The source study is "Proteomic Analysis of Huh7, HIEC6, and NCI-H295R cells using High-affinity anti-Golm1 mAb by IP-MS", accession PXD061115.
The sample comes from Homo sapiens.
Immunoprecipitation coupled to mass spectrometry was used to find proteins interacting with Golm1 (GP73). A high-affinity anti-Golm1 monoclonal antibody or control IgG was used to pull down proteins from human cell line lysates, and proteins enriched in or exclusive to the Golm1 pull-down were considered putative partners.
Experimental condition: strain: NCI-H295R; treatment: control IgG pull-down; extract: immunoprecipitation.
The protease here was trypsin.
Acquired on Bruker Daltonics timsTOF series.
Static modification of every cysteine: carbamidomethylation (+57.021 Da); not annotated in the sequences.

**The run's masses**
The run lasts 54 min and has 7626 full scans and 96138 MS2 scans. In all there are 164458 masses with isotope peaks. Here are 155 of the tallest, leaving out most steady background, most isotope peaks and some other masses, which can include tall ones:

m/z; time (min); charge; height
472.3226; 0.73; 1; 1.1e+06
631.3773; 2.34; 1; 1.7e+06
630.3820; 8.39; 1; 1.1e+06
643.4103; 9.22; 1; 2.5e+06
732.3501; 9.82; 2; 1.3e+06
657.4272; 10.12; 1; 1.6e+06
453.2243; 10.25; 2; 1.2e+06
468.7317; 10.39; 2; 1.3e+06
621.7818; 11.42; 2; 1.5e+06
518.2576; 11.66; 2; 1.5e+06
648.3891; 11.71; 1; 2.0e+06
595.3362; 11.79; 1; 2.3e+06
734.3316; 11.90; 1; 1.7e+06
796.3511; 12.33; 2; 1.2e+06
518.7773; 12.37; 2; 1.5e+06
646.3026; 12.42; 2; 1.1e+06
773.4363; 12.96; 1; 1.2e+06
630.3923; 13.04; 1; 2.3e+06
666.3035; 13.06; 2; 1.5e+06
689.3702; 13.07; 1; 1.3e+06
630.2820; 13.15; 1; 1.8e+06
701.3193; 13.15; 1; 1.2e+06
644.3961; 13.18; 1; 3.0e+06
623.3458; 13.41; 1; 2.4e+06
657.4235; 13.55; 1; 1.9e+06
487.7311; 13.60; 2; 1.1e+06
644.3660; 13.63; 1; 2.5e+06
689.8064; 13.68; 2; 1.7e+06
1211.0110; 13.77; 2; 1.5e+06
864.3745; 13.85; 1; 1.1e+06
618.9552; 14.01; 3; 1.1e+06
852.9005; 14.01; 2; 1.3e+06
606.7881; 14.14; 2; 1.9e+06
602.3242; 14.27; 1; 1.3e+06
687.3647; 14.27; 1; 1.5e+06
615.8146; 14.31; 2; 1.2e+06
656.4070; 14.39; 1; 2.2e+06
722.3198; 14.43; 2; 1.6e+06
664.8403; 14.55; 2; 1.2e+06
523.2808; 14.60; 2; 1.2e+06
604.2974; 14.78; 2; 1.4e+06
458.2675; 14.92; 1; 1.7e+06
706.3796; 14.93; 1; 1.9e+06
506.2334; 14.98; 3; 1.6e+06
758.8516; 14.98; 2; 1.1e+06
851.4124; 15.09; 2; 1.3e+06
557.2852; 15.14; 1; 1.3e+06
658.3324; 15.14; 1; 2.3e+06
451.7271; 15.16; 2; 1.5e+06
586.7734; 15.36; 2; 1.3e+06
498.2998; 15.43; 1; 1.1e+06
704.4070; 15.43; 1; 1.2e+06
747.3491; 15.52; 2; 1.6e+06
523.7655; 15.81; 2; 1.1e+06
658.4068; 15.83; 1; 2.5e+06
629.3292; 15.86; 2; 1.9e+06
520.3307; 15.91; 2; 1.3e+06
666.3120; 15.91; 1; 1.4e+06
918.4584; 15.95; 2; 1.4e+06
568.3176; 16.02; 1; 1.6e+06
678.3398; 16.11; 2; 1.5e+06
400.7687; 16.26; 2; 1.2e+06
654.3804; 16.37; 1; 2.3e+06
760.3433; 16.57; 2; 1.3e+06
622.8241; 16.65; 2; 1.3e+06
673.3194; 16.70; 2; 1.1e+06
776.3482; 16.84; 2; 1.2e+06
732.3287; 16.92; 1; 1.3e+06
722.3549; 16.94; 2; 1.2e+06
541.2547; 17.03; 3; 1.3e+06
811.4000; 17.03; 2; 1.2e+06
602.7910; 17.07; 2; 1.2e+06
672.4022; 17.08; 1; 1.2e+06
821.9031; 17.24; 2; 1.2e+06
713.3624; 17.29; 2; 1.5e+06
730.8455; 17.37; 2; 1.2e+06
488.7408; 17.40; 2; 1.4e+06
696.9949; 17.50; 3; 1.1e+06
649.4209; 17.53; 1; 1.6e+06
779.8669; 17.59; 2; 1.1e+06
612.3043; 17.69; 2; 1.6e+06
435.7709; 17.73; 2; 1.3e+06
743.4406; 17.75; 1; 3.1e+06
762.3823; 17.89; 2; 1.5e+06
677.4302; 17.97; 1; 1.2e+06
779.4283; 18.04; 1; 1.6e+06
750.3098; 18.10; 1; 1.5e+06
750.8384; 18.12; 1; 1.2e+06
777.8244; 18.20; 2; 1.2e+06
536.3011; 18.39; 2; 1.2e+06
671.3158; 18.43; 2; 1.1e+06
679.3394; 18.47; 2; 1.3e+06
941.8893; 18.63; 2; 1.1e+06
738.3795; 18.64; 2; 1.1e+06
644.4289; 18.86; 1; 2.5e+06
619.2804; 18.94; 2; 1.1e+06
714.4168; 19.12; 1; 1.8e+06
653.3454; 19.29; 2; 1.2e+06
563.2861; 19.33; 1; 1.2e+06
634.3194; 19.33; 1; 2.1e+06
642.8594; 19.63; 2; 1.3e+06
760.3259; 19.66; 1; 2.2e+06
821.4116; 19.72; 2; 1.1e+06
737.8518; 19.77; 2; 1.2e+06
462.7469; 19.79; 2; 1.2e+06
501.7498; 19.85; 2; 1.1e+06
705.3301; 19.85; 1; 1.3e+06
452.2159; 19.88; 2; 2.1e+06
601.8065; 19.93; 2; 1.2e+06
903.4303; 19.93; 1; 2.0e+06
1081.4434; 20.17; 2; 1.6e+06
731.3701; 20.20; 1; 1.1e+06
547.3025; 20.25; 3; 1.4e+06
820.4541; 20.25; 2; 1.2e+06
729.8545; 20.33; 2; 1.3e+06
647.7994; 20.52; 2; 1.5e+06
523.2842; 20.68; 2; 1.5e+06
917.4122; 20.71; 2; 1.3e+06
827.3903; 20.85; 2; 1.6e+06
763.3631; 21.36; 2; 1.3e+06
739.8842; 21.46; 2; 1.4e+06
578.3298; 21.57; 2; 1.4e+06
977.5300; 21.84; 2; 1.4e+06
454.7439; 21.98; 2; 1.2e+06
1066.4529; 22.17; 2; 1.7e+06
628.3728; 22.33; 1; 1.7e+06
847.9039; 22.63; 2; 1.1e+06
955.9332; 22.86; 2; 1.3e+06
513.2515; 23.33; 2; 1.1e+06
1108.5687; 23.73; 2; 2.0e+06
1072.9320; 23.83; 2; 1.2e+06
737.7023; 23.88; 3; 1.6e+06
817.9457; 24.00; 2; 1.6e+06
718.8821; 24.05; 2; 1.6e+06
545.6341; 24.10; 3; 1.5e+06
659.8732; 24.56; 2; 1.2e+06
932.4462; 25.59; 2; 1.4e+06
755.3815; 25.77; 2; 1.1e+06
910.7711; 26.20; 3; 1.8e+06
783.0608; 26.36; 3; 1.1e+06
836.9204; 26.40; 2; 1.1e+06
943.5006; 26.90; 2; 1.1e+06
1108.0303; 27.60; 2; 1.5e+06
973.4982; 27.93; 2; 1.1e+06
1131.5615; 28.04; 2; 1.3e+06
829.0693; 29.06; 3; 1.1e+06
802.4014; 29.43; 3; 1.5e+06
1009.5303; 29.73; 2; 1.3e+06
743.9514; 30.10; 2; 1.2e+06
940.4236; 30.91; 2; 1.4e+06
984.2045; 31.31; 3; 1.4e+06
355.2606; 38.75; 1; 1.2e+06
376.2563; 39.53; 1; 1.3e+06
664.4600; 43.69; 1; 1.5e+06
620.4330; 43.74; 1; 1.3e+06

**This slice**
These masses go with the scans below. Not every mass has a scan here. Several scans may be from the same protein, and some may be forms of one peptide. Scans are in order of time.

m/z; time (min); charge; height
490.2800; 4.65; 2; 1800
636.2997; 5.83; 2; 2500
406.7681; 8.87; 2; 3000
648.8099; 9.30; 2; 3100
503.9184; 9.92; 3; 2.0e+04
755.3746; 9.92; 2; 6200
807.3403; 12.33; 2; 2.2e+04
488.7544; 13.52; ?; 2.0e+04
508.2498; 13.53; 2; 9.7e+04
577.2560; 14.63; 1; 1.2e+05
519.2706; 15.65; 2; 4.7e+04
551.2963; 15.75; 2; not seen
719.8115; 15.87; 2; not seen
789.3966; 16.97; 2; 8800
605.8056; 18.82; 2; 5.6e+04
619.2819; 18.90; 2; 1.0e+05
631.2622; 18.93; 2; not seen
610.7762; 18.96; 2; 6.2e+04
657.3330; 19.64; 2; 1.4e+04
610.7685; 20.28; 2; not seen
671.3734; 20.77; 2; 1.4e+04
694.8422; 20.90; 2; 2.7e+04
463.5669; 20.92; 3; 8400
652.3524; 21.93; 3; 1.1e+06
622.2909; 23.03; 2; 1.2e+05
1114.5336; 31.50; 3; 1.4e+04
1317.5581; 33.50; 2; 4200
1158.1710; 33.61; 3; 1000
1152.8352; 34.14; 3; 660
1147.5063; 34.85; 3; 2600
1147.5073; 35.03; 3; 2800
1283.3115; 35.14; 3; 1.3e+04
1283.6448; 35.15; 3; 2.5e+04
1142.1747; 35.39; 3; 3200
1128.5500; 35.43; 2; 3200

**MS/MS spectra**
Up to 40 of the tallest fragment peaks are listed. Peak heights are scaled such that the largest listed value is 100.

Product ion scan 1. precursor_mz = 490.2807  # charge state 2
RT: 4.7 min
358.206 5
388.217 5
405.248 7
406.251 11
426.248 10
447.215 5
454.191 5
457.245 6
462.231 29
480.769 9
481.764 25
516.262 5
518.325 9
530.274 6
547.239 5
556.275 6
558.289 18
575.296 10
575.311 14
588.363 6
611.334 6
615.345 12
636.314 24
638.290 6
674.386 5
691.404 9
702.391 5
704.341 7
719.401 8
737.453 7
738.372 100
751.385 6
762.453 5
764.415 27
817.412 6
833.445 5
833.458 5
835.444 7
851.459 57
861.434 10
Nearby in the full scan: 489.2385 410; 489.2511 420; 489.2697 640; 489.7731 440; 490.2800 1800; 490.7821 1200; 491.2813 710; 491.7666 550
Identified fragments:
- 462.23: y4
- 575.31: y5 +L
- 738.37: y6 +Y
- 851.46: y7 +L
- 405.25: b3 +KLY
- 518.33: b4 +L
- 719.40: b6 +NS
- 833.46: b7 +N
- 558.29: y5-NH3
- 388.22: b3-NH3
- 615.35: b5-NH3
- 702.39: b6-NH3
- 481.76: prec-NH3^2
Rank 1: KLYLNSNK
Chance of being right: 0.99
Other contenders: -
Protein: Protein flightless-1 homolog (FLII, Q13045)

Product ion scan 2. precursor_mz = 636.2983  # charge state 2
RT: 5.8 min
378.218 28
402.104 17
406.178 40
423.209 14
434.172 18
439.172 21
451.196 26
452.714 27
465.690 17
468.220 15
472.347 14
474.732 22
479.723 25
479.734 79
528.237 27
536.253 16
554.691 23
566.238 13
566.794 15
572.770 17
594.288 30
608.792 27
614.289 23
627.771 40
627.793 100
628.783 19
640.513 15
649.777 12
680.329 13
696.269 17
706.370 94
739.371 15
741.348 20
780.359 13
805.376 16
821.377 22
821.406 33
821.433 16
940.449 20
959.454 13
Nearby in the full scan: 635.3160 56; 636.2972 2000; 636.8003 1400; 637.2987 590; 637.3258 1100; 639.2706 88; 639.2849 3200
Identified fragments:
- 706.37: y6
- 821.41: y7 +D
- 479.73: y8^2 +H
- 451.20: b5
- 566.24: b6 +D
- 780.36: b8 +LT
- 940.45: y8-H2O
- 528.24: y9-NH3^2
- 434.17: b5-NH3
- 423.21: a5
- 627.79: prec-NH3^2
Rank 1: GAANHDLTDTTR
Chance of being right: 0.90
Other contenders: -
Protein: DISP complex protein LRCH3 (LRCH3, Q96II8)

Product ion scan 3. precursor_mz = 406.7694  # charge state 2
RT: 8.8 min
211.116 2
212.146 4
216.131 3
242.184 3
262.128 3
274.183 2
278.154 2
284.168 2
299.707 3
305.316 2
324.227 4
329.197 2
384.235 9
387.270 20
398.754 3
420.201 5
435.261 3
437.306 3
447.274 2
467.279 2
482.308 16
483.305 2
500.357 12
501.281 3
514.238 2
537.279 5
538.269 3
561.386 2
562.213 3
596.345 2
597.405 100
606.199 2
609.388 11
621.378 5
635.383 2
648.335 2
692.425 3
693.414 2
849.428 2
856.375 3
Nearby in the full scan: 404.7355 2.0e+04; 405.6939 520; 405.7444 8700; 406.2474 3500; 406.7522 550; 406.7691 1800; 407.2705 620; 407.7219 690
Identified fragments:
- 274.18: y2 +VR
- 387.27: y3 +L
- 500.36: y4 +I
- 597.41: y5 +P
- 216.13: b2 +SK
- 324.23: int PIL
Rank 1: SKPILVR
Chance of being right: 0.85
Other contenders: -
Protein: Cyclin-G-associated kinase (GAK, O14976)

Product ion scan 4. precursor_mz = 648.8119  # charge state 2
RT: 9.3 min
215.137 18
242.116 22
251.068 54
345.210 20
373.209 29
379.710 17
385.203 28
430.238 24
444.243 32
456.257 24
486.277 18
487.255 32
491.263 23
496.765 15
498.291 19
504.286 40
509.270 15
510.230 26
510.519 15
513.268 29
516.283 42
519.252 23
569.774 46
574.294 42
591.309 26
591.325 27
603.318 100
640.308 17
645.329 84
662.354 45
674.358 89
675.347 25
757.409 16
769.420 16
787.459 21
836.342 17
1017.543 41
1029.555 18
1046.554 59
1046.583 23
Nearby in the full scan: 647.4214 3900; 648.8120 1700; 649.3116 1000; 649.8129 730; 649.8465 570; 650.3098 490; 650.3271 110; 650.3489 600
Identified fragments: none made
Rank 1: unidentified

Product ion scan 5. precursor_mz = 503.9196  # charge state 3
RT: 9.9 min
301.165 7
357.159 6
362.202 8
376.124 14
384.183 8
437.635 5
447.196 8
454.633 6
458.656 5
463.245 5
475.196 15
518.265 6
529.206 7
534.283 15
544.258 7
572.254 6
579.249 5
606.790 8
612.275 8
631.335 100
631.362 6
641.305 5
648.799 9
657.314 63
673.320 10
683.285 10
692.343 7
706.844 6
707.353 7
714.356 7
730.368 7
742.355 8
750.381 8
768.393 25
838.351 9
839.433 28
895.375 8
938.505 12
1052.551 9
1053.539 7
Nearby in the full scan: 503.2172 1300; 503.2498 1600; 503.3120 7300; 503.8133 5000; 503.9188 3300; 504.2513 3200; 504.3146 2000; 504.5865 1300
Identified fragments:
- 362.20: y3 +NTK
- 463.25: y4 +T
- 534.28: y5 +A
- 631.34: y6 +P
- 768.39: y7 +H
- 839.43: y8 +A
- 938.51: y9 +V
- 1052.55: y10 +N
- 606.79: y11^2 +C
- 657.31: y12^2 +T
- 706.84: y13^2 +V
- 572.25: b5
- 742.36: b7 +VA
- 750.38: y7-H2O
- 518.27: y10-NH3^2
- 648.80: y12-NH3^2
- 673.32: b13-H2O^2
- 714.36: a7
- 376.12: int TCN
- 384.18: int PATN
- 475.20: int VTCN
Rank 1: PVTCNVAHPATNTK
Chance of being right: 0.99
Other contenders: -

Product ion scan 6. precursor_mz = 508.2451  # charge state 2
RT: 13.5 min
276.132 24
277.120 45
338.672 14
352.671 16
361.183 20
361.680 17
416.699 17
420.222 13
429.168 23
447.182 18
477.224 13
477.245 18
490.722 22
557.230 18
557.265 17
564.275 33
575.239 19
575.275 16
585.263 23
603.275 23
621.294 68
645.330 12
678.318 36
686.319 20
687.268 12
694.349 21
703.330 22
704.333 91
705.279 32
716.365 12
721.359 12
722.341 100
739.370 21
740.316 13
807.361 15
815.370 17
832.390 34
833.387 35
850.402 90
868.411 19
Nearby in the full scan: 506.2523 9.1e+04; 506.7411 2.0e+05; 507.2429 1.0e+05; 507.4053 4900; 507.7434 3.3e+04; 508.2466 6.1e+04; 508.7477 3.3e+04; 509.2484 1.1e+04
Identified fragments:
- 740.32: y8
- 868.41: y9 +K
- 420.22: b4
- 477.25: b5 +G
- 564.28: b6 +S
- 621.29: b7 +G
- 722.34: b8 +T
- 361.68: b8^2
- 850.40: b9 +Q
- 276.13: y2-H2O
- 277.12: y2-NH3
- 704.33: b8-H2O
- 352.67: b8-H2O^2
- 832.39: b9-H2O
- 416.70: b9-H2O^2
- 694.35: a8
- 833.39: b9-H2O M+1
Rank 1: FKGSGSGTQF
Chance of being right: 0.99
Other contenders: -

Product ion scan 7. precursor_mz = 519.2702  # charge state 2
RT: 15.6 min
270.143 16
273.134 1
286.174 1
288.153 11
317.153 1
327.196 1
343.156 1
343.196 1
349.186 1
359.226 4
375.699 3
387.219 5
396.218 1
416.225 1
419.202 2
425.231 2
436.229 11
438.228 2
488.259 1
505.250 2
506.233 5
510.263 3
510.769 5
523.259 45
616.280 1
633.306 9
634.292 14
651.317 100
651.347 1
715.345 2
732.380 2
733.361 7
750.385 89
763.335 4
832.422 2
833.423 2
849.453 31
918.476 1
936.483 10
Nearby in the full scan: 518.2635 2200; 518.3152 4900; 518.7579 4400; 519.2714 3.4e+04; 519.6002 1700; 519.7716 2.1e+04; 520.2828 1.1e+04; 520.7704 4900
Identified fragments:
- 436.23: y3 +FNR
- 523.26: y4 +S
- 651.32: y5 +Q
- 750.39: y6 +V
- 375.70: y6^2
- 849.45: y7 +V
- 425.23: y7^2
- 936.48: y8 +S
- 288.15: b3 +TSV
- 387.22: b4 +V
- 419.20: y3-NH3
- 505.25: y4-H2O
- 506.23: y4-NH3
- 633.31: y5-H2O
- 634.29: y5-NH3
- 317.15: y5-H2O^2
- 732.38: y6-H2O
- 733.36: y6-NH3
- 832.42: y7-NH3
- 416.23: y7-H2O^2
- 918.48: y8-H2O
- 270.14: b3-H2O
- 359.23: a4
- 510.26: prec-H2O^2
- 286.17: int SVV
- 833.42: y7-NH3 M+1
Rank 1: TSVVQSFNR
Chance of being right: 0.99
Other contenders: -

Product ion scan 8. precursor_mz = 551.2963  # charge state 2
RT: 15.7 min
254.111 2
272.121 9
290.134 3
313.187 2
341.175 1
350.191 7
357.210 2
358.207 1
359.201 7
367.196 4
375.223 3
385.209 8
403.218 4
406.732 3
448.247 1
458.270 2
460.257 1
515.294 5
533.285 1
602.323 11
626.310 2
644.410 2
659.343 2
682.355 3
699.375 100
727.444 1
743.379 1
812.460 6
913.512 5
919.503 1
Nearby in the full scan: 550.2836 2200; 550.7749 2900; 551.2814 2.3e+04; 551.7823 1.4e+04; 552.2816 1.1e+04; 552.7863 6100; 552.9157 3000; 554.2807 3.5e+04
Identified fragments:
- 359.20: y3 +PSR
- 458.27: y4 +V
- 743.38: b7
- 626.31: b6-H2O
Rank 1: LSINESVPSR
Chance of being right: 0.40
Other contenders: -
Protein: T cell receptor beta variable 4-1 (TRBV4-1, A0A577), if the peptide is right

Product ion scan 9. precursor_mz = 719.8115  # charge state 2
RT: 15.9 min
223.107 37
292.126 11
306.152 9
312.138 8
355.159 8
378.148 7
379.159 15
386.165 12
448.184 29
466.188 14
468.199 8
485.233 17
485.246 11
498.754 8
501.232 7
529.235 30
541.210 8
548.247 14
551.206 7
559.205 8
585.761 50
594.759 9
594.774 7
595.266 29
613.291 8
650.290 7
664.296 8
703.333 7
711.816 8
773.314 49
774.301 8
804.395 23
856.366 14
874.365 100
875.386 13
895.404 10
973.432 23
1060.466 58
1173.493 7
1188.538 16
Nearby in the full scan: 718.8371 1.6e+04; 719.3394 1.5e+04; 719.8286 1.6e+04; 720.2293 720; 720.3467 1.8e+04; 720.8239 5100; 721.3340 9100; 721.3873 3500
Identified fragments:
- 386.17: y3 +THE
- 485.23: y4 +V
- 613.29: y5 +Q
- 773.31: y6 +C
- 874.37: y7 +T
- 973.43: y8 +V
- 1060.47: y9 +S
- 1188.54: y10 +Q
- 594.77: y10^2
- 379.16: b3 +SYQ
- 466.19: b4 +S
- 856.37: y7-H2O
- 585.76: y10-H2O^2
- 448.18: b4-H2O
- 223.11: a2
- 292.13: int YQ
Rank 1: SYQSVTCQVTHE
Chance of being right: 0.99
Other contenders: -

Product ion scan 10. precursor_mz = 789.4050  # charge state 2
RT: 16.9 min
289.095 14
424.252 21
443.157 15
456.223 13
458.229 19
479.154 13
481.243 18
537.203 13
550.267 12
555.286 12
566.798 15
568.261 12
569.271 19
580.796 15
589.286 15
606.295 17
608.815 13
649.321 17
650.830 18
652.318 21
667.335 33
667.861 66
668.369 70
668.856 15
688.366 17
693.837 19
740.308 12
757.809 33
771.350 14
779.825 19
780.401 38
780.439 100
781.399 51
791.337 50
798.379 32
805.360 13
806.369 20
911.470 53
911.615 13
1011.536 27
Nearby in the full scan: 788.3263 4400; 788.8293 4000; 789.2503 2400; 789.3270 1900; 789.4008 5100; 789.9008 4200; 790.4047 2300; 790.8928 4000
Identified fragments:
- 458.23: y4
- 780.44: y7 +PPK
- 911.47: y8 +M
- 667.86: y12^2
- 568.26: b5
- 667.34: b6 +V
- 798.38: b7 +M
- 550.27: b5-H2O
- 649.32: b6-H2O
- 693.84: b13-NH3^2
- 780.40: prec-H2O^2
- 424.25: int PNLV
- 668.37: y12^2 M+1
Rank 1: ENPNLVMPPKPADR
Chance of being right: 0.90
Other contenders: -
Protein: Protein flightless-1 homolog (FLII, Q13045)

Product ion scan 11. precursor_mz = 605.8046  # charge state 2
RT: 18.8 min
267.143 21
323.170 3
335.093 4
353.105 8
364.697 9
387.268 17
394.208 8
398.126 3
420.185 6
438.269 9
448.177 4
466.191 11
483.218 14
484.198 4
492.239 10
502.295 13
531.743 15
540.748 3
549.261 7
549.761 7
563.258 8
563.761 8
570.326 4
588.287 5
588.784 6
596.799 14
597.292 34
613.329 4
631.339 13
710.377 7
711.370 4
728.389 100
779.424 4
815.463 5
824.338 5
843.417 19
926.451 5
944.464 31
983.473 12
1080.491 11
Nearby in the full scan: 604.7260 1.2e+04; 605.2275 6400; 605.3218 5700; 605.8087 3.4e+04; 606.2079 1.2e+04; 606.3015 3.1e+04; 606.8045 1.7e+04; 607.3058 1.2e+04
Identified fragments:
- 387.27: y3 +VIR
- 502.30: y4 +D
- 631.34: y5 +E
- 728.39: y6 +P
- 364.70: y6^2
- 843.42: y7 +D
- 926.45: y8 +T(-h2o)
- 983.47: y9 +G
- 492.24: y9^2
- 549.26: y10^2 +N
- 483.22: b5
- 824.34: b8 +PED
- 613.33: y5-H2O
- 710.38: y6-H2O
- 711.37: y6-NH3
- 1080.49: y10-NH3
- 540.75: y10-NH3^2
- 267.14: b3-H2O
- 466.19: b5-NH3
- 596.80: prec-H2O^2
- 597.29: prec-NH3^2
- 549.76: y10^2 M+1
Rank 1: LNGT(-h2o)DPEDVIR
Chance of being right: 0.80
Other contenders: -
Protein: Myosin regulatory light chain 12A (MYL12A, P19105) (or a close relative), if the peptide is right

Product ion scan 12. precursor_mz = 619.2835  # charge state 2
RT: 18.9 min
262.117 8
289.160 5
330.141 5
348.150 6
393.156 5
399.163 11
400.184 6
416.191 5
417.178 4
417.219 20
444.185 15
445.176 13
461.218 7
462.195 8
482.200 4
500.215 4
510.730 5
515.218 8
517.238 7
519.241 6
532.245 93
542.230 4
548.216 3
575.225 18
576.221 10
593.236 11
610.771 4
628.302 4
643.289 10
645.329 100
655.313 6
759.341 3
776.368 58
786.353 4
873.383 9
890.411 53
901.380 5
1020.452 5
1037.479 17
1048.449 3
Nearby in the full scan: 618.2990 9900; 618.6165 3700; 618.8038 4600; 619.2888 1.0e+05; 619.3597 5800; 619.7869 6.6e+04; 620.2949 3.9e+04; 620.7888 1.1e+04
Identified fragments:
- 289.16: y2 +NR
- 417.22: y3 +Q
- 532.25: y4 +D
- 645.33: y5 +I
- 776.37: y6 +M
- 890.41: y7 +N
- 1037.48: y8 +F
- 519.24: y8^2
- 348.15: b3 +EAF
- 462.20: b4 +N
- 593.24: b5 +M
- 515.22: y4-NH3
- 628.30: y5-NH3
- 759.34: y6-NH3
- 873.38: y7-NH3
- 1020.45: y8-NH3
- 510.73: y8-NH3^2
- 330.14: b3-H2O
- 444.19: b4-H2O
- 575.23: b5-H2O
- 610.77: prec-NH3^2
- 262.12: int FN
- 393.16: int FNM
Rank 1: EAFNMIDQNR
Chance of being right: 0.99
Other contenders: -
Protein: Myosin regulatory light chain 12A (MYL12A, P19105) (or a close relative)

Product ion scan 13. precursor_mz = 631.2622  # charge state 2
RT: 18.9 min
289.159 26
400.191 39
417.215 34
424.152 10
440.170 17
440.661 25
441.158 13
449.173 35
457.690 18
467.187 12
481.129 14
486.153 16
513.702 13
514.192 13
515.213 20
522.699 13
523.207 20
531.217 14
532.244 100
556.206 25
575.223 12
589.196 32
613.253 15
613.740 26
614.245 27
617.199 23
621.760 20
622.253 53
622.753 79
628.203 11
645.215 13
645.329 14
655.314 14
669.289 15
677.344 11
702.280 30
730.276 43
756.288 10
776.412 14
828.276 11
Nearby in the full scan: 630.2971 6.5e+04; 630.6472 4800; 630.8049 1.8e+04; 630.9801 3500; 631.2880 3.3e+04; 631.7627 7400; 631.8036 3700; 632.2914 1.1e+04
Identified fragments: none made
Rank 1: unassigned

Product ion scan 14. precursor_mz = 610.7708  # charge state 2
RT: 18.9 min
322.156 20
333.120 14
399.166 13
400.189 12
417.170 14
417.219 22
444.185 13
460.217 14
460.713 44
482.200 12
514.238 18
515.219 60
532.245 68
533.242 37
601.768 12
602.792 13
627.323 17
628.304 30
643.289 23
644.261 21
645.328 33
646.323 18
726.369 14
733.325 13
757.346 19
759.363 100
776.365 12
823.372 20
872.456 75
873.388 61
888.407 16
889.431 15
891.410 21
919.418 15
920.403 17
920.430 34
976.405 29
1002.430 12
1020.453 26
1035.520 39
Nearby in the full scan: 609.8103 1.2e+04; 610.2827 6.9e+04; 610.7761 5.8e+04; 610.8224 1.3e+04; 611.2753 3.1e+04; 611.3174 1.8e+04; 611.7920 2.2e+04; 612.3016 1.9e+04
Compared with scan 12, the neutral mass is about 17.03 Da lighter. Recurring here: scan 12's y3, y4, y5 and y6. Moved by the same mass: that scan's y7 to 873.39, y8 to 1020.45.
Identified fragments:
- 417.22: y3 +QNR
- 532.25: y4 +D
- 645.33: y5 +I
- 776.37: y6 +M
- 873.39: y7 +N(-nh3)
- 1020.45: y8 +F
- 400.19: y3-NH3
- 514.24: y4-H2O
- 515.22: y4-NH3
- 627.32: y5-H2O
- 628.30: y5-NH3
- 601.77: prec-H2O^2
Rank 1: EAFN(-nh3)MIDQNR
Chance of being right: 0.75
Other contenders: -
Protein: Myosin regulatory light chain 12A (MYL12A, P19105) (or a close relative), if the peptide is right

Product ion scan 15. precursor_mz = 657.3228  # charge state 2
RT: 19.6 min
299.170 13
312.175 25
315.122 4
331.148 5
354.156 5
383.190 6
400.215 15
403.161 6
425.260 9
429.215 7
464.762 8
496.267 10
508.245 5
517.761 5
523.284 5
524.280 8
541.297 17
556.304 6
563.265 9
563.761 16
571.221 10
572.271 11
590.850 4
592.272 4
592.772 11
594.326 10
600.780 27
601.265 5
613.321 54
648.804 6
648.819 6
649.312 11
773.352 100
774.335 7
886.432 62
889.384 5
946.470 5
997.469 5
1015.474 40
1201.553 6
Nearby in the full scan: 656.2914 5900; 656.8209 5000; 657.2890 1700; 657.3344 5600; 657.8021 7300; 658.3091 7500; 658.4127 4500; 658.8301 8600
Identified fragments:
- 312.18: y2 +HR
- 425.26: y3 +L
- 556.30: y4 +M
- 613.32: y5 +G
- 773.35: y6 +C
- 886.43: y7 +L
- 1015.47: y8 +E
- 508.25: y8^2
- 572.27: y9^2 +Q
- 600.78: y10^2 +G
- 299.17: b3 +LGQ
- 541.30: b5 +EL
- 889.38: b8 +CGM
- 997.47: y8-H2O
- 563.27: y9-H2O^2
- 563.76: y9-NH3^2
- 592.27: y10-NH3^2
- 523.28: b5-H2O
- 648.82: prec-NH3^2
- 403.16: int ELC
Rank 1: LGQELCGMLHR
Chance of being right: 0.99
Other contenders: -
Protein: Protein flightless-1 homolog (FLII, Q13045)

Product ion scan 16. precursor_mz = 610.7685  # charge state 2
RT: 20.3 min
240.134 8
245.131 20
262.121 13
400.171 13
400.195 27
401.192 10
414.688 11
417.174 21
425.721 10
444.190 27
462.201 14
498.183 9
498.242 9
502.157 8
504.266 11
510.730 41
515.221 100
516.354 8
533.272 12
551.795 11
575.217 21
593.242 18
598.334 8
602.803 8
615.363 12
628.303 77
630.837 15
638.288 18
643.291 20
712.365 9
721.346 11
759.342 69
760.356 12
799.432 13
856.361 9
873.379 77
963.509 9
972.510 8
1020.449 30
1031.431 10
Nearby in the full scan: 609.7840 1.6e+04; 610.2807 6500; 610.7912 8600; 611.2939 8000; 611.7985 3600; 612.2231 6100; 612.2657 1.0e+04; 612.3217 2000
Identified fragments:
- 400.20: y3 +QN(-nh3)R
- 515.22: y4 +D
- 628.30: y5 +I
- 759.34: y6 +M
- 873.38: y7 +N
- 1020.45: y8 +F
- 510.73: y8^2
- 462.20: b4
- 593.24: b5 +M
- 856.36: y7-NH3
- 444.19: b4-H2O
- 575.22: b5-H2O
- 245.13: int MI
Rank 1: EAFNMIDQN(-nh3)R
Chance of being right: 0.50
Other contenders: EAFNMIDQ(-nh3)NR (0.25)
The fragments leave the site open.
Protein: Myosin regulatory light chain 12A (MYL12A, P19105) (or a close relative), if the peptide is right

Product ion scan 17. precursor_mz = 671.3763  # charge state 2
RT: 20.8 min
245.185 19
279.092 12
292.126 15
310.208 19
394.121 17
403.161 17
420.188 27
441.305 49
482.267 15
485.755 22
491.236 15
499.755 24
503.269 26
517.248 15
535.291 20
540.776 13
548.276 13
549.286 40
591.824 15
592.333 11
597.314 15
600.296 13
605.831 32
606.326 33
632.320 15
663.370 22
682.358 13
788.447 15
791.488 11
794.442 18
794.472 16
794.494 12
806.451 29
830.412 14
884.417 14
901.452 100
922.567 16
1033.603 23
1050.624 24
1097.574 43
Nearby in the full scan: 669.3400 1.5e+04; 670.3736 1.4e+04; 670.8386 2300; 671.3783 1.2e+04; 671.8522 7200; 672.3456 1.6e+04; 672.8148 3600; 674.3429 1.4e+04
Identified fragments: none made
Rank 1: no confident match

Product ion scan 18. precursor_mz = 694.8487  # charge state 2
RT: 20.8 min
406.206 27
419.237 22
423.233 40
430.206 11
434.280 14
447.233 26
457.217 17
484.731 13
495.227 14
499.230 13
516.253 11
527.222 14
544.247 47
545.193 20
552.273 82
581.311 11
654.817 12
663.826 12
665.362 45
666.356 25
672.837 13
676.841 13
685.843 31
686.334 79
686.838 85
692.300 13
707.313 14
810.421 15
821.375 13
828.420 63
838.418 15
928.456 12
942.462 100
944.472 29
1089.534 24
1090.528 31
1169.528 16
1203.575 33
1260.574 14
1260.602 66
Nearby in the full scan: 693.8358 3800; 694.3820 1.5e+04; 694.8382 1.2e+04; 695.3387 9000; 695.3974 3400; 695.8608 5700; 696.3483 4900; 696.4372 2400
Identified fragments:
- 423.23: y3 +FTR
- 552.27: y4 +E
- 665.36: y5 +I
- 828.42: y6 +Y
- 942.46: y7 +N
- 1089.53: y8 +F
- 1203.58: y9 +N
- 1260.60: y10 +G
- 447.23: b4
- 406.21: y3-NH3
- 810.42: y6-H2O
- 430.21: b4-NH3
- 544.25: b5-NH3
- 707.31: b6-NH3
- 419.24: a4
- 685.84: prec-H2O^2
- 686.33: prec-NH3^2
- 686.84: prec-NH3^2 M+1
- 1090.53: y8 M+1
Rank 1: KGNFNYIEFTR
Chance of being right: 0.99
Other contenders: -
Protein: Myosin regulatory light chain 12A (MYL12A, P19105) (or a close relative)

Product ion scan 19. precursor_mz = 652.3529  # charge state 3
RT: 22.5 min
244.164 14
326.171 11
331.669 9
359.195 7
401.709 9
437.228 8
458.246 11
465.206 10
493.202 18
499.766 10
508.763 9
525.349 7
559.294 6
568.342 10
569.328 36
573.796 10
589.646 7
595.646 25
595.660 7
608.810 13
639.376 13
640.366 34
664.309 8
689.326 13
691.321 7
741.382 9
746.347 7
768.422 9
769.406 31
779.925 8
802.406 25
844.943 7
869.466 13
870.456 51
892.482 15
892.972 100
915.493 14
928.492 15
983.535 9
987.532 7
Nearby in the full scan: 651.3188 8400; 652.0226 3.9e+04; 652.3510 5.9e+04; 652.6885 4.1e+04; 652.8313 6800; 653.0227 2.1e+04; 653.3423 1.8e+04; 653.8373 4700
Identified fragments:
- 870.46: y7
- 983.54: y8 +L
- 689.33: b6
- 802.41: b7 +I
- 401.71: b7^2
Rank 1: MVACRAIGILSRFSAFR
Chance of being right: 0.90
Other contenders: -
Protein: Trifunctional enzyme subunit alpha, mitochondrial (HADHA, P40939)

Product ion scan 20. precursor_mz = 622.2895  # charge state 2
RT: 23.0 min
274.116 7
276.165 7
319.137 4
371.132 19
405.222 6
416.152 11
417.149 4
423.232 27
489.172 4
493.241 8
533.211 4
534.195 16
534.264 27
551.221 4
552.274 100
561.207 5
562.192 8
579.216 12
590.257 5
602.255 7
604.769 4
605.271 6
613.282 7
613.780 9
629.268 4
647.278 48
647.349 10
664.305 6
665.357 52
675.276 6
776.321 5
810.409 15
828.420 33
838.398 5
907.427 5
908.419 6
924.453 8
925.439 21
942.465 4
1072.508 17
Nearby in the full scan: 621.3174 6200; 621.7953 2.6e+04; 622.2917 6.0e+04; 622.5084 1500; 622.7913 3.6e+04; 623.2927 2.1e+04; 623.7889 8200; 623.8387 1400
Against scan 18, this peptide measures about 145.12 Da lighter. Recurring here: that scan's y3, y4, y5 and y6.
Identified fragments:
- 276.17: y2 +TR
- 423.23: y3 +F
- 552.27: y4 +E
- 665.36: y5 +I
- 828.42: y6 +Y
- 925.44: y7 +N(-nh3)
- 1072.51: y8 +F
- 319.14: b3 +GNF
- 416.15: b4 +N(-nh3)
- 579.22: b5 +Y
- 405.22: y3-H2O
- 534.26: y4-H2O
- 647.35: y5-H2O
- 810.41: y6-H2O
- 907.43: y7-H2O
- 561.21: b5-H2O
- 562.19: b5-NH3
- 675.28: b6-NH3
- 551.22: a5
- 613.28: prec-H2O^2
- 613.78: prec-NH3^2
Rank 1: GNFN(-nh3)YIEFTR
Chance of being right: 0.70
Other contenders: -
Protein: Myosin regulatory light chain 12A (MYL12A, P19105) (or a close relative), if the peptide is right

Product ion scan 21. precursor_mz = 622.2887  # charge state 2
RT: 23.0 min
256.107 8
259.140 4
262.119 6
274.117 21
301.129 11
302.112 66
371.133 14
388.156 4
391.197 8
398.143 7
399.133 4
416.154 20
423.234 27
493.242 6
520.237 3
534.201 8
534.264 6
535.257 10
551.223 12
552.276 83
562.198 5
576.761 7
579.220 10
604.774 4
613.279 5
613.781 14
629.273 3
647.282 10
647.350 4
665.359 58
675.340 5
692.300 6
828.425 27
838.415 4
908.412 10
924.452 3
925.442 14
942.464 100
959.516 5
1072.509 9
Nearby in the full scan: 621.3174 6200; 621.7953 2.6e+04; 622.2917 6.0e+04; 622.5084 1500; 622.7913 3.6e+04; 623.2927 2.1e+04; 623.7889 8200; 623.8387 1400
Against scan 18, this peptide measures about 145.12 Da lighter. Shared peaks include scan 18's y3, y4, y5, y6 and y7. Moved by the same mass: that scan's b4 to 302.11 (b3 here).
Identified fragments:
- 423.23: y3 +FTR
- 552.28: y4 +E
- 665.36: y5 +I
- 828.43: y6 +Y
- 942.46: y7 +N
- 302.11: b3 +GN(-nh3)F
- 416.15: b4 +N
- 579.22: b5 +Y
- 692.30: b6 +I
- 259.14: y2-NH3
- 534.26: y4-H2O
- 535.26: y4-NH3
- 647.35: y5-H2O
- 924.45: y7-H2O
- 925.44: y7-NH3
- 1072.51: y8-NH3
- 398.14: b4-H2O
- 399.13: b4-NH3
- 562.20: b5-NH3
- 274.12: a3
- 551.22: a5
- 613.28: prec-H2O^2
- 613.78: prec-NH3^2
- 262.12: int FN
- 391.20: int NYI
- 520.24: int NYIE
Rank 1: GN(-nh3)FNYIEFTR
Chance of being right: 0.55
Other contenders: GNFN(-nh3)YIEFTR (0.15)
The fragments leave the site open.
Protein: Myosin regulatory light chain 12A (MYL12A, P19105) (or a close relative), if the peptide is right

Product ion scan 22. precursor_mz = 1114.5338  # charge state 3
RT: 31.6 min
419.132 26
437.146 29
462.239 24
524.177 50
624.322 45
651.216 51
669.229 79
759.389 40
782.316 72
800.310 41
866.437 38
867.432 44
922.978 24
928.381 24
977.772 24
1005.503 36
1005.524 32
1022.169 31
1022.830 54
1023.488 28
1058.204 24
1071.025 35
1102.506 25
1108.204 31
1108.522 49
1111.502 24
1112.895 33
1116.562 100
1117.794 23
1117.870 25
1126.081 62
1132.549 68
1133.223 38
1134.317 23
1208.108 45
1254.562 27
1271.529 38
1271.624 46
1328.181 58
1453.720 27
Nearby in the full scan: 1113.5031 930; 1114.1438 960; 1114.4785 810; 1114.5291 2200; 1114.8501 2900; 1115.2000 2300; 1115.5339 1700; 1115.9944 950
Identified fragments: none made
Rank 1: unassigned

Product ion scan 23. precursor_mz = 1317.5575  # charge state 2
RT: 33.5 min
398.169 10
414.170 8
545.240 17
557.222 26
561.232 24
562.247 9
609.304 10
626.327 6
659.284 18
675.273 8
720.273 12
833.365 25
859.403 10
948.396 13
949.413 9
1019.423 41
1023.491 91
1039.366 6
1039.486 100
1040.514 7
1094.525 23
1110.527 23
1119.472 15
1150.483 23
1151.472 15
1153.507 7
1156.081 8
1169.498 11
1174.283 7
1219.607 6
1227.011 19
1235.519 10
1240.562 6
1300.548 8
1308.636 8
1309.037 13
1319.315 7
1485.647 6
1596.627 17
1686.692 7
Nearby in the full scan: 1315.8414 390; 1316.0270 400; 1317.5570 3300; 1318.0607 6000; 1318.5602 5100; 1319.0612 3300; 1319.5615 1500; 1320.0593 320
Identified fragments:
- 398.17: y3 +TMF
- 545.24: y4 +F
- 659.28: y5 +N
- 1039.49: y9
- 1110.53: y10 +A
- 557.22: b5
- 720.27: b6 +Y
- 833.37: b7 +L
- 948.40: b8 +D
- 1019.42: b9 +A
- 1150.48: b10 +M
- 1309.04: prec-NH3^2
Rank 1: NPTDEYLDAMMNEAP(ox)GPINFTMF
Chance of being right: 0.45
Other contenders: NPTDEYLDAMM(ox)NEAPGPINFTMF (0.40); NPTDEYLDAM(ox)MNEAPGPINFTMF (0.05)
The fragments leave the site open.
Protein: Myosin regulatory light chain 12A (MYL12A, P19105)

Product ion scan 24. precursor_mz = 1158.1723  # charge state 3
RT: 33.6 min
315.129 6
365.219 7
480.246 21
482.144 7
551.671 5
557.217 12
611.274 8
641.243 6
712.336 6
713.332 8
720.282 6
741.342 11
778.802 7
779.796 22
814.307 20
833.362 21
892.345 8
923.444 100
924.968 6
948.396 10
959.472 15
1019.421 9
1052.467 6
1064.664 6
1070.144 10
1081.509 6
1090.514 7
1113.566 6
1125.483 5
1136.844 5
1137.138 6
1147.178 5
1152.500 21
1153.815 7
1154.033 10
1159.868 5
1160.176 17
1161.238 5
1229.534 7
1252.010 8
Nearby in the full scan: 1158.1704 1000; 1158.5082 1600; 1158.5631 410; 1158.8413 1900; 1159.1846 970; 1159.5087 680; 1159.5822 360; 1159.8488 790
Identified fragments:
- 480.25: y4
- 611.27: y5 +M
- 712.34: y6 +T
- 741.34: y12^2
- 923.44: y16^2
- 557.22: b5
- 720.28: b6 +Y
- 833.36: b7 +L
- 948.40: b8 +D
- 1019.42: b9 +A
- 1136.84: prec-CH4SO^3
- 1152.50: prec-NH3^3
- 315.13: int NEA
- 365.22: int PGPI
Rank 1: NPTDEYLDAMM(diox)NEAPGPINFTM(ox)FLTMFGEK
Chance of being right: 0.20
Other contenders: NPTDEYLDAM(diox)MNEAPGPINFTM(ox)FLTMFGEK (0.15)
The fragments leave the site open.
Protein: Myosin regulatory light chain 12A (MYL12A, P19105), if the peptide is right

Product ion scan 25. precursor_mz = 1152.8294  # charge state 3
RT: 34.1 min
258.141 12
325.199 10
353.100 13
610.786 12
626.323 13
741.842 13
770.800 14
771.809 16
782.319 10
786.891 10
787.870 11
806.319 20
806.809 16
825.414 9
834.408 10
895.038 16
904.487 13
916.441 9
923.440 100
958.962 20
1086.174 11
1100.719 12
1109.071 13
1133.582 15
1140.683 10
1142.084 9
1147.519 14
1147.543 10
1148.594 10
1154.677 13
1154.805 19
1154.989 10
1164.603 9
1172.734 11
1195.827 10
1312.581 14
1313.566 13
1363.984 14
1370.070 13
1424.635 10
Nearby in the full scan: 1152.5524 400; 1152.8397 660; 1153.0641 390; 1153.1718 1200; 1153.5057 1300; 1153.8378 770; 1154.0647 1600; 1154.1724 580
Identified fragments:
- 825.41: y7
- 610.79: y10^2 +TM(ox)F
- 923.44: y16^2
- 958.96: y17^2 +A
- 1312.58: y23^2
- 258.14: y2-H2O
- 626.32: int PGPINF
Rank 1: NPTDEYLDAM(ox)MNEAPGPINFTM(ox)FLTMFGEK
Chance of being right: 0.30
Other contenders: NPTDEYLDAMM(ox)NEAPGPINFTM(ox)FLTMFGEK (0.25)
The fragments leave the site open.
Protein: Myosin regulatory light chain 12A (MYL12A, P19105), if the peptide is right

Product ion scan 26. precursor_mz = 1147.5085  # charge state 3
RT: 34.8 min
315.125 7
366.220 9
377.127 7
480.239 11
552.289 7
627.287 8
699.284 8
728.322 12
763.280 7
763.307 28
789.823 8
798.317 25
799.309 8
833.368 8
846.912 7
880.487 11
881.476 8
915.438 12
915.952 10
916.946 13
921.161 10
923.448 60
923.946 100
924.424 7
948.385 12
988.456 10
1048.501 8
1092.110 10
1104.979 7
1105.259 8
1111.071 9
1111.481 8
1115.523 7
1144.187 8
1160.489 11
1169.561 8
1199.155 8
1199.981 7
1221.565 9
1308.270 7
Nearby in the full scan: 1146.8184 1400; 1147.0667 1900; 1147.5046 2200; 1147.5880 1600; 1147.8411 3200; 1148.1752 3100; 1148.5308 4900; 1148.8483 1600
Identified fragments:
- 480.24: y4
- 627.29: y5 +M(ox)
- 728.32: y6 +T
- 988.46: y8 +FL
- 923.45: y16^2
- 833.37: b7
- 948.39: b8 +D
- 377.13: int MMN
- 923.95: y16^2 M+1
Rank 1: NPTDEYLDAMMNEAPGPINFTMFLTM(ox)FGEK
Chance of being right: 0.55
Other contenders: -
Protein: Myosin regulatory light chain 12A (MYL12A, P19105), if the peptide is right

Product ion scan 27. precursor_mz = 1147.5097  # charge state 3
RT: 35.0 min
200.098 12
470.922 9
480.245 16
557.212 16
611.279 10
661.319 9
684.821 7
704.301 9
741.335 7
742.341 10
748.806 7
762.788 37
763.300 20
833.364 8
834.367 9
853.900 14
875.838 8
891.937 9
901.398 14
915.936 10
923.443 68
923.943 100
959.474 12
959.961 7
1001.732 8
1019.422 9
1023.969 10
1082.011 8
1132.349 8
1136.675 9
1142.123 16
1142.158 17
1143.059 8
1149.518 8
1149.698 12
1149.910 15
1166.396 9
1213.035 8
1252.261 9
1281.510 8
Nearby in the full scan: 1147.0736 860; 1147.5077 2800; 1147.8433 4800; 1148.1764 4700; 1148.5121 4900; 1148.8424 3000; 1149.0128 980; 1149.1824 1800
Identified fragments:
- 480.25: y4
- 611.28: y5 +M
- 741.34: y12^2
- 923.44: y16^2
- 557.21: b5
- 833.36: b7 +YL
- 1019.42: b9 +DA
- 1281.51: b11 +MM
- 834.37: b7 M+1
- 923.94: y16^2 M+1
Rank 1: NPTDEYLDAMMNEAPGPINFTM(ox)FLTMFGEK
Chance of being right: 0.85
Other contenders: -
Protein: Myosin regulatory light chain 12A (MYL12A, P19105)

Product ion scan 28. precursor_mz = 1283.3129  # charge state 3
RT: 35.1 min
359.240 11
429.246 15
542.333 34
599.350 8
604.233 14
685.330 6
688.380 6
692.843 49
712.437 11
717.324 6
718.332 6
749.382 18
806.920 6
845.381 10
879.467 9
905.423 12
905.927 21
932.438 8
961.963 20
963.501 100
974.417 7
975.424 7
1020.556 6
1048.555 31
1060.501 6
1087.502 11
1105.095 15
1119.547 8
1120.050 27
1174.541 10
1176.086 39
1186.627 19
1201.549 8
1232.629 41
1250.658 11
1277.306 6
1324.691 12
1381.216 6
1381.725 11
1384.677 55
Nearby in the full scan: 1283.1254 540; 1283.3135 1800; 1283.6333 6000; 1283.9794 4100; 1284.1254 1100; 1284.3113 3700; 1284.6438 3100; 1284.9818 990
Identified fragments:
- 359.24: y3 +LAR
- 688.38: y6 +NTN
- 932.44: y8 +ED
- 1060.50: y9 +Q
- 1174.54: y10 +N
- 1384.68: y12 +PL
- 692.84: y12^2
- 749.38: y13^2 +L
- 879.47: y15^2 +FL
- 963.50: y17^2 +PA
- 1048.56: y19^2 +GL
- 1105.10: y20^2 +L
- 1186.63: y21^2 +Y
- 1250.66: y23^2 +GA
- 1381.22: y25^2 +NF
- 604.23: b6
- 717.32: b7 +L
- 845.38: b8 +Q
- 974.42: b9 +E
- 1087.50: b10 +L
- 1201.55: b11 +N
- 1277.31: prec-H2O^3
- 429.25: int LPAF
- 542.33: int PAFLL
- 975.42: b9 M+1
- 1381.73: y25^2 M+1
Rank 1: NSEAAMLQELNFGAYLGLPAFLLPLNQEDNTNLAR
Chance of being right: 0.99
Other contenders: -
Protein: Protein arginine N-methyltransferase 5 (PRMT5, O14744)

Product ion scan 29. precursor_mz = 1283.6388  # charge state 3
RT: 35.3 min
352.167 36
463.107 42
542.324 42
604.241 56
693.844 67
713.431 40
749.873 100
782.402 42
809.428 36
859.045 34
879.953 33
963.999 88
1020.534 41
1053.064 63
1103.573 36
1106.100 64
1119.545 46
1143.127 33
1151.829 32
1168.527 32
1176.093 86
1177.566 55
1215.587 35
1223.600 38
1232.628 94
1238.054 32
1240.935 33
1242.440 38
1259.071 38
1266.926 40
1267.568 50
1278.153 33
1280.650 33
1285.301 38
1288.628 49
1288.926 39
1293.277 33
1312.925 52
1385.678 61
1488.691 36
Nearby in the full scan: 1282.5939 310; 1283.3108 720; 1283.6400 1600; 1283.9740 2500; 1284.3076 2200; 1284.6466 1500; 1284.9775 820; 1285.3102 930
Identified fragments:
- 1288.63: y11
- 1385.68: y12 +P
- 749.87: y13^2 +L
- 879.95: y15^2 +FL
- 964.00: y17^2 +PA
- 1020.53: y18^2 +L
- 604.24: b6
Rank 1: NSEAAMLQELNFGAYLGLPAFLLPLNQEDN(deam)TNLAR
Chance of being right: 0.20
Other contenders: NSEAAMLQELNFGAYLGLPAFLLPLN(deam)QEDNTNLAR (0.15); NSEAAMLQELNFGAYLGLPAFLLPLNQEDNTN(deam)LAR (0.15); NSEAAMLQELNFGAYLGLPAFLLPLNQ(deam)EDNTNLAR (0.10)
The fragments leave the site open.
Protein: Protein arginine N-methyltransferase 5 (PRMT5, O14744), if the peptide is right

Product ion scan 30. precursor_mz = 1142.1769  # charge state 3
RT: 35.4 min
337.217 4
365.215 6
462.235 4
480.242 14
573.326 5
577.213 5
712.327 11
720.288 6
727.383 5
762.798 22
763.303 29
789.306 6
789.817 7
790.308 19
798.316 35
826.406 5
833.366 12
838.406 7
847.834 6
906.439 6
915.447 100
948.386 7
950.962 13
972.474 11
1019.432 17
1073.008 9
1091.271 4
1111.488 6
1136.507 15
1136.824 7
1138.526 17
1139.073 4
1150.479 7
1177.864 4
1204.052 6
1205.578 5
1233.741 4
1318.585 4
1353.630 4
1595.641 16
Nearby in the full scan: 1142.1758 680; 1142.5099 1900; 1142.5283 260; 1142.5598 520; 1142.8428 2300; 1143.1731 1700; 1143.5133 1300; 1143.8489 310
Against scan 27, the neutral mass is about 16.00 Da lighter. Shared peaks include that scan's b7, b9 and y4. Shifted by that mass, divided by the ion's charge: that scan's y16^2 to 915.45.
Identified fragments:
- 480.24: y4
- 712.33: y6 +TM
- 972.47: y8 +FL
- 838.41: y14^2
- 915.45: y16^2 +PG
- 950.96: y17^2 +A
- 720.29: b6
- 833.37: b7 +L
- 948.39: b8 +D
- 1019.43: b9 +A
- 1150.48: b10 +M
- 1595.64: b14
- 462.24: y4-H2O
- 906.44: y16-H2O^2
- 1136.51: prec-NH3^3
- 365.22: int PGPI
Rank 1: NPTDEYLDAMMNEAPGPINFTMFLTMFGEK
Chance of being right: 0.90
Other contenders: -
Protein: Myosin regulatory light chain 12A (MYL12A, P19105)

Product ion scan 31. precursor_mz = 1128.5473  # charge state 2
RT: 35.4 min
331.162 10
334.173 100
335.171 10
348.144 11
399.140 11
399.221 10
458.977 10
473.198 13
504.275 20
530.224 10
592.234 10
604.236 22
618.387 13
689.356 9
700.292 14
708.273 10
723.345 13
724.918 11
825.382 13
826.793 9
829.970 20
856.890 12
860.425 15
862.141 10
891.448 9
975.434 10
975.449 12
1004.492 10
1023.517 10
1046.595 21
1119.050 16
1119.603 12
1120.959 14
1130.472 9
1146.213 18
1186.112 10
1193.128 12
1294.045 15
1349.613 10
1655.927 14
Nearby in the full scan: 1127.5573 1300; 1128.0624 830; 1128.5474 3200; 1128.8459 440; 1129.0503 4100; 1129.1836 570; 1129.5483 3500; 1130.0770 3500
Identified fragments:
- 334.17: y3 +PAF
- 504.28: y5 +GL
- 473.20: b5
- 604.24: b6 +M
- 700.29: b7-NH3
Rank 1: NSEAAMLQELNFGAYLGLPAF
Chance of being right: 0.60
Other contenders: -
Protein: Protein arginine N-methyltransferase 5 (PRMT5, O14744), if the peptide is right

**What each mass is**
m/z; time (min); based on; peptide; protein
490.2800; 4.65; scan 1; KLYLNSNK; FLII
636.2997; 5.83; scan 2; GAANHDLTDTTR; LRCH3
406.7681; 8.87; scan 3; SKPILVR; GAK
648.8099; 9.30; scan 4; unknown; -
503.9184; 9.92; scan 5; PVTCNVAHPATNTK; -
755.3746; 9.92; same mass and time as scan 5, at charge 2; PVTCNVAHPATNTK; -
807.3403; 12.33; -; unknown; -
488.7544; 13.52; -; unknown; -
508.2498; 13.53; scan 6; FKGSGSGTQF; -
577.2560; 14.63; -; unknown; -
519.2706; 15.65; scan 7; TSVVQSFNR; -
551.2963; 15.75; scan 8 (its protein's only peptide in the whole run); LSINESVPSR (only a guess); TRBV4-1, if the peptide is right (rests on one peptide)
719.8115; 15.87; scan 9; SYQSVTCQVTHE; -
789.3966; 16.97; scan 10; ENPNLVMPPKPADR; FLII
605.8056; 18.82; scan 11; LNGT(-h2o)DPEDVIR (uncertain); MYL12A (or a close relative), if the peptide is right
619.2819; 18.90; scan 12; EAFNMIDQNR; MYL12A (or a close relative)
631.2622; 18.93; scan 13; unknown; -
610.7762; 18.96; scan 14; EAFN(-nh3)MIDQNR (uncertain); MYL12A (or a close relative), if the peptide is right
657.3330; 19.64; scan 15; LGQELCGMLHR; FLII
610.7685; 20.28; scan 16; EAFNMIDQN(-nh3)R (only a guess); MYL12A (or a close relative), if the peptide is right
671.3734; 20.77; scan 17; unknown; -
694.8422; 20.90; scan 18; KGNFNYIEFTR; MYL12A (or a close relative)
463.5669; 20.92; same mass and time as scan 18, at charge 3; KGNFNYIEFTR; MYL12A (or a close relative)
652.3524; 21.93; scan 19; MVACRAIGILSRFSAFR; HADHA
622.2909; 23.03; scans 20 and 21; GNFN(-nh3)YIEFTR (uncertain); MYL12A (or a close relative), if the peptide is right
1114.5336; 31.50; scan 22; unknown; -
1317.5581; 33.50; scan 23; NPTDEYLDAMMNEAP(ox)GPINFTMF (site uncertain); MYL12A
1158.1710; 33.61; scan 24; NPTDEYLDAMM(diox)NEAPGPINFTM(ox)FLTMFGEK (only a guess); MYL12A, if the peptide is right
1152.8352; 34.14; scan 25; NPTDEYLDAM(ox)MNEAPGPINFTM(ox)FLTMFGEK (only a guess); MYL12A, if the peptide is right
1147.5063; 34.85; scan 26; NPTDEYLDAMMNEAPGPINFTMFLTM(ox)FGEK (uncertain); MYL12A, if the peptide is right
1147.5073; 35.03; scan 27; NPTDEYLDAMMNEAPGPINFTM(ox)FLTMFGEK; MYL12A
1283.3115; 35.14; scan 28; NSEAAMLQELNFGAYLGLPAFLLPLNQEDNTNLAR; PRMT5
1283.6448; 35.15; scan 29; NSEAAMLQELNFGAYLGLPAFLLPLNQEDN(deam)TNLAR (only a guess); PRMT5, if the peptide is right
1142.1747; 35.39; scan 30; NPTDEYLDAMMNEAPGPINFTMFLTMFGEK; MYL12A
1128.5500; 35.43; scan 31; NSEAAMLQELNFGAYLGLPAF (uncertain); PRMT5, if the peptide is right

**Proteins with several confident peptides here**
- Scans 1, 10 and 15: 3 peptides of Protein flightless-1 homolog (FLII, Q13045). These scans cover residues 296-303, 372-385 and 803-813 of its 1269 residues.
- Scans 12, 18, 23, 27 and 30: 4 peptides of Myosin regulatory light chain 12A (MYL12A, P19105). These scans cover residues 35-44, 63-92 and 150-160 of its 171 residues. 2 of the peptides could also come from a close relative. Scans 11, 14, 16, 20, 21, 24, 25 and 26 may belong here too.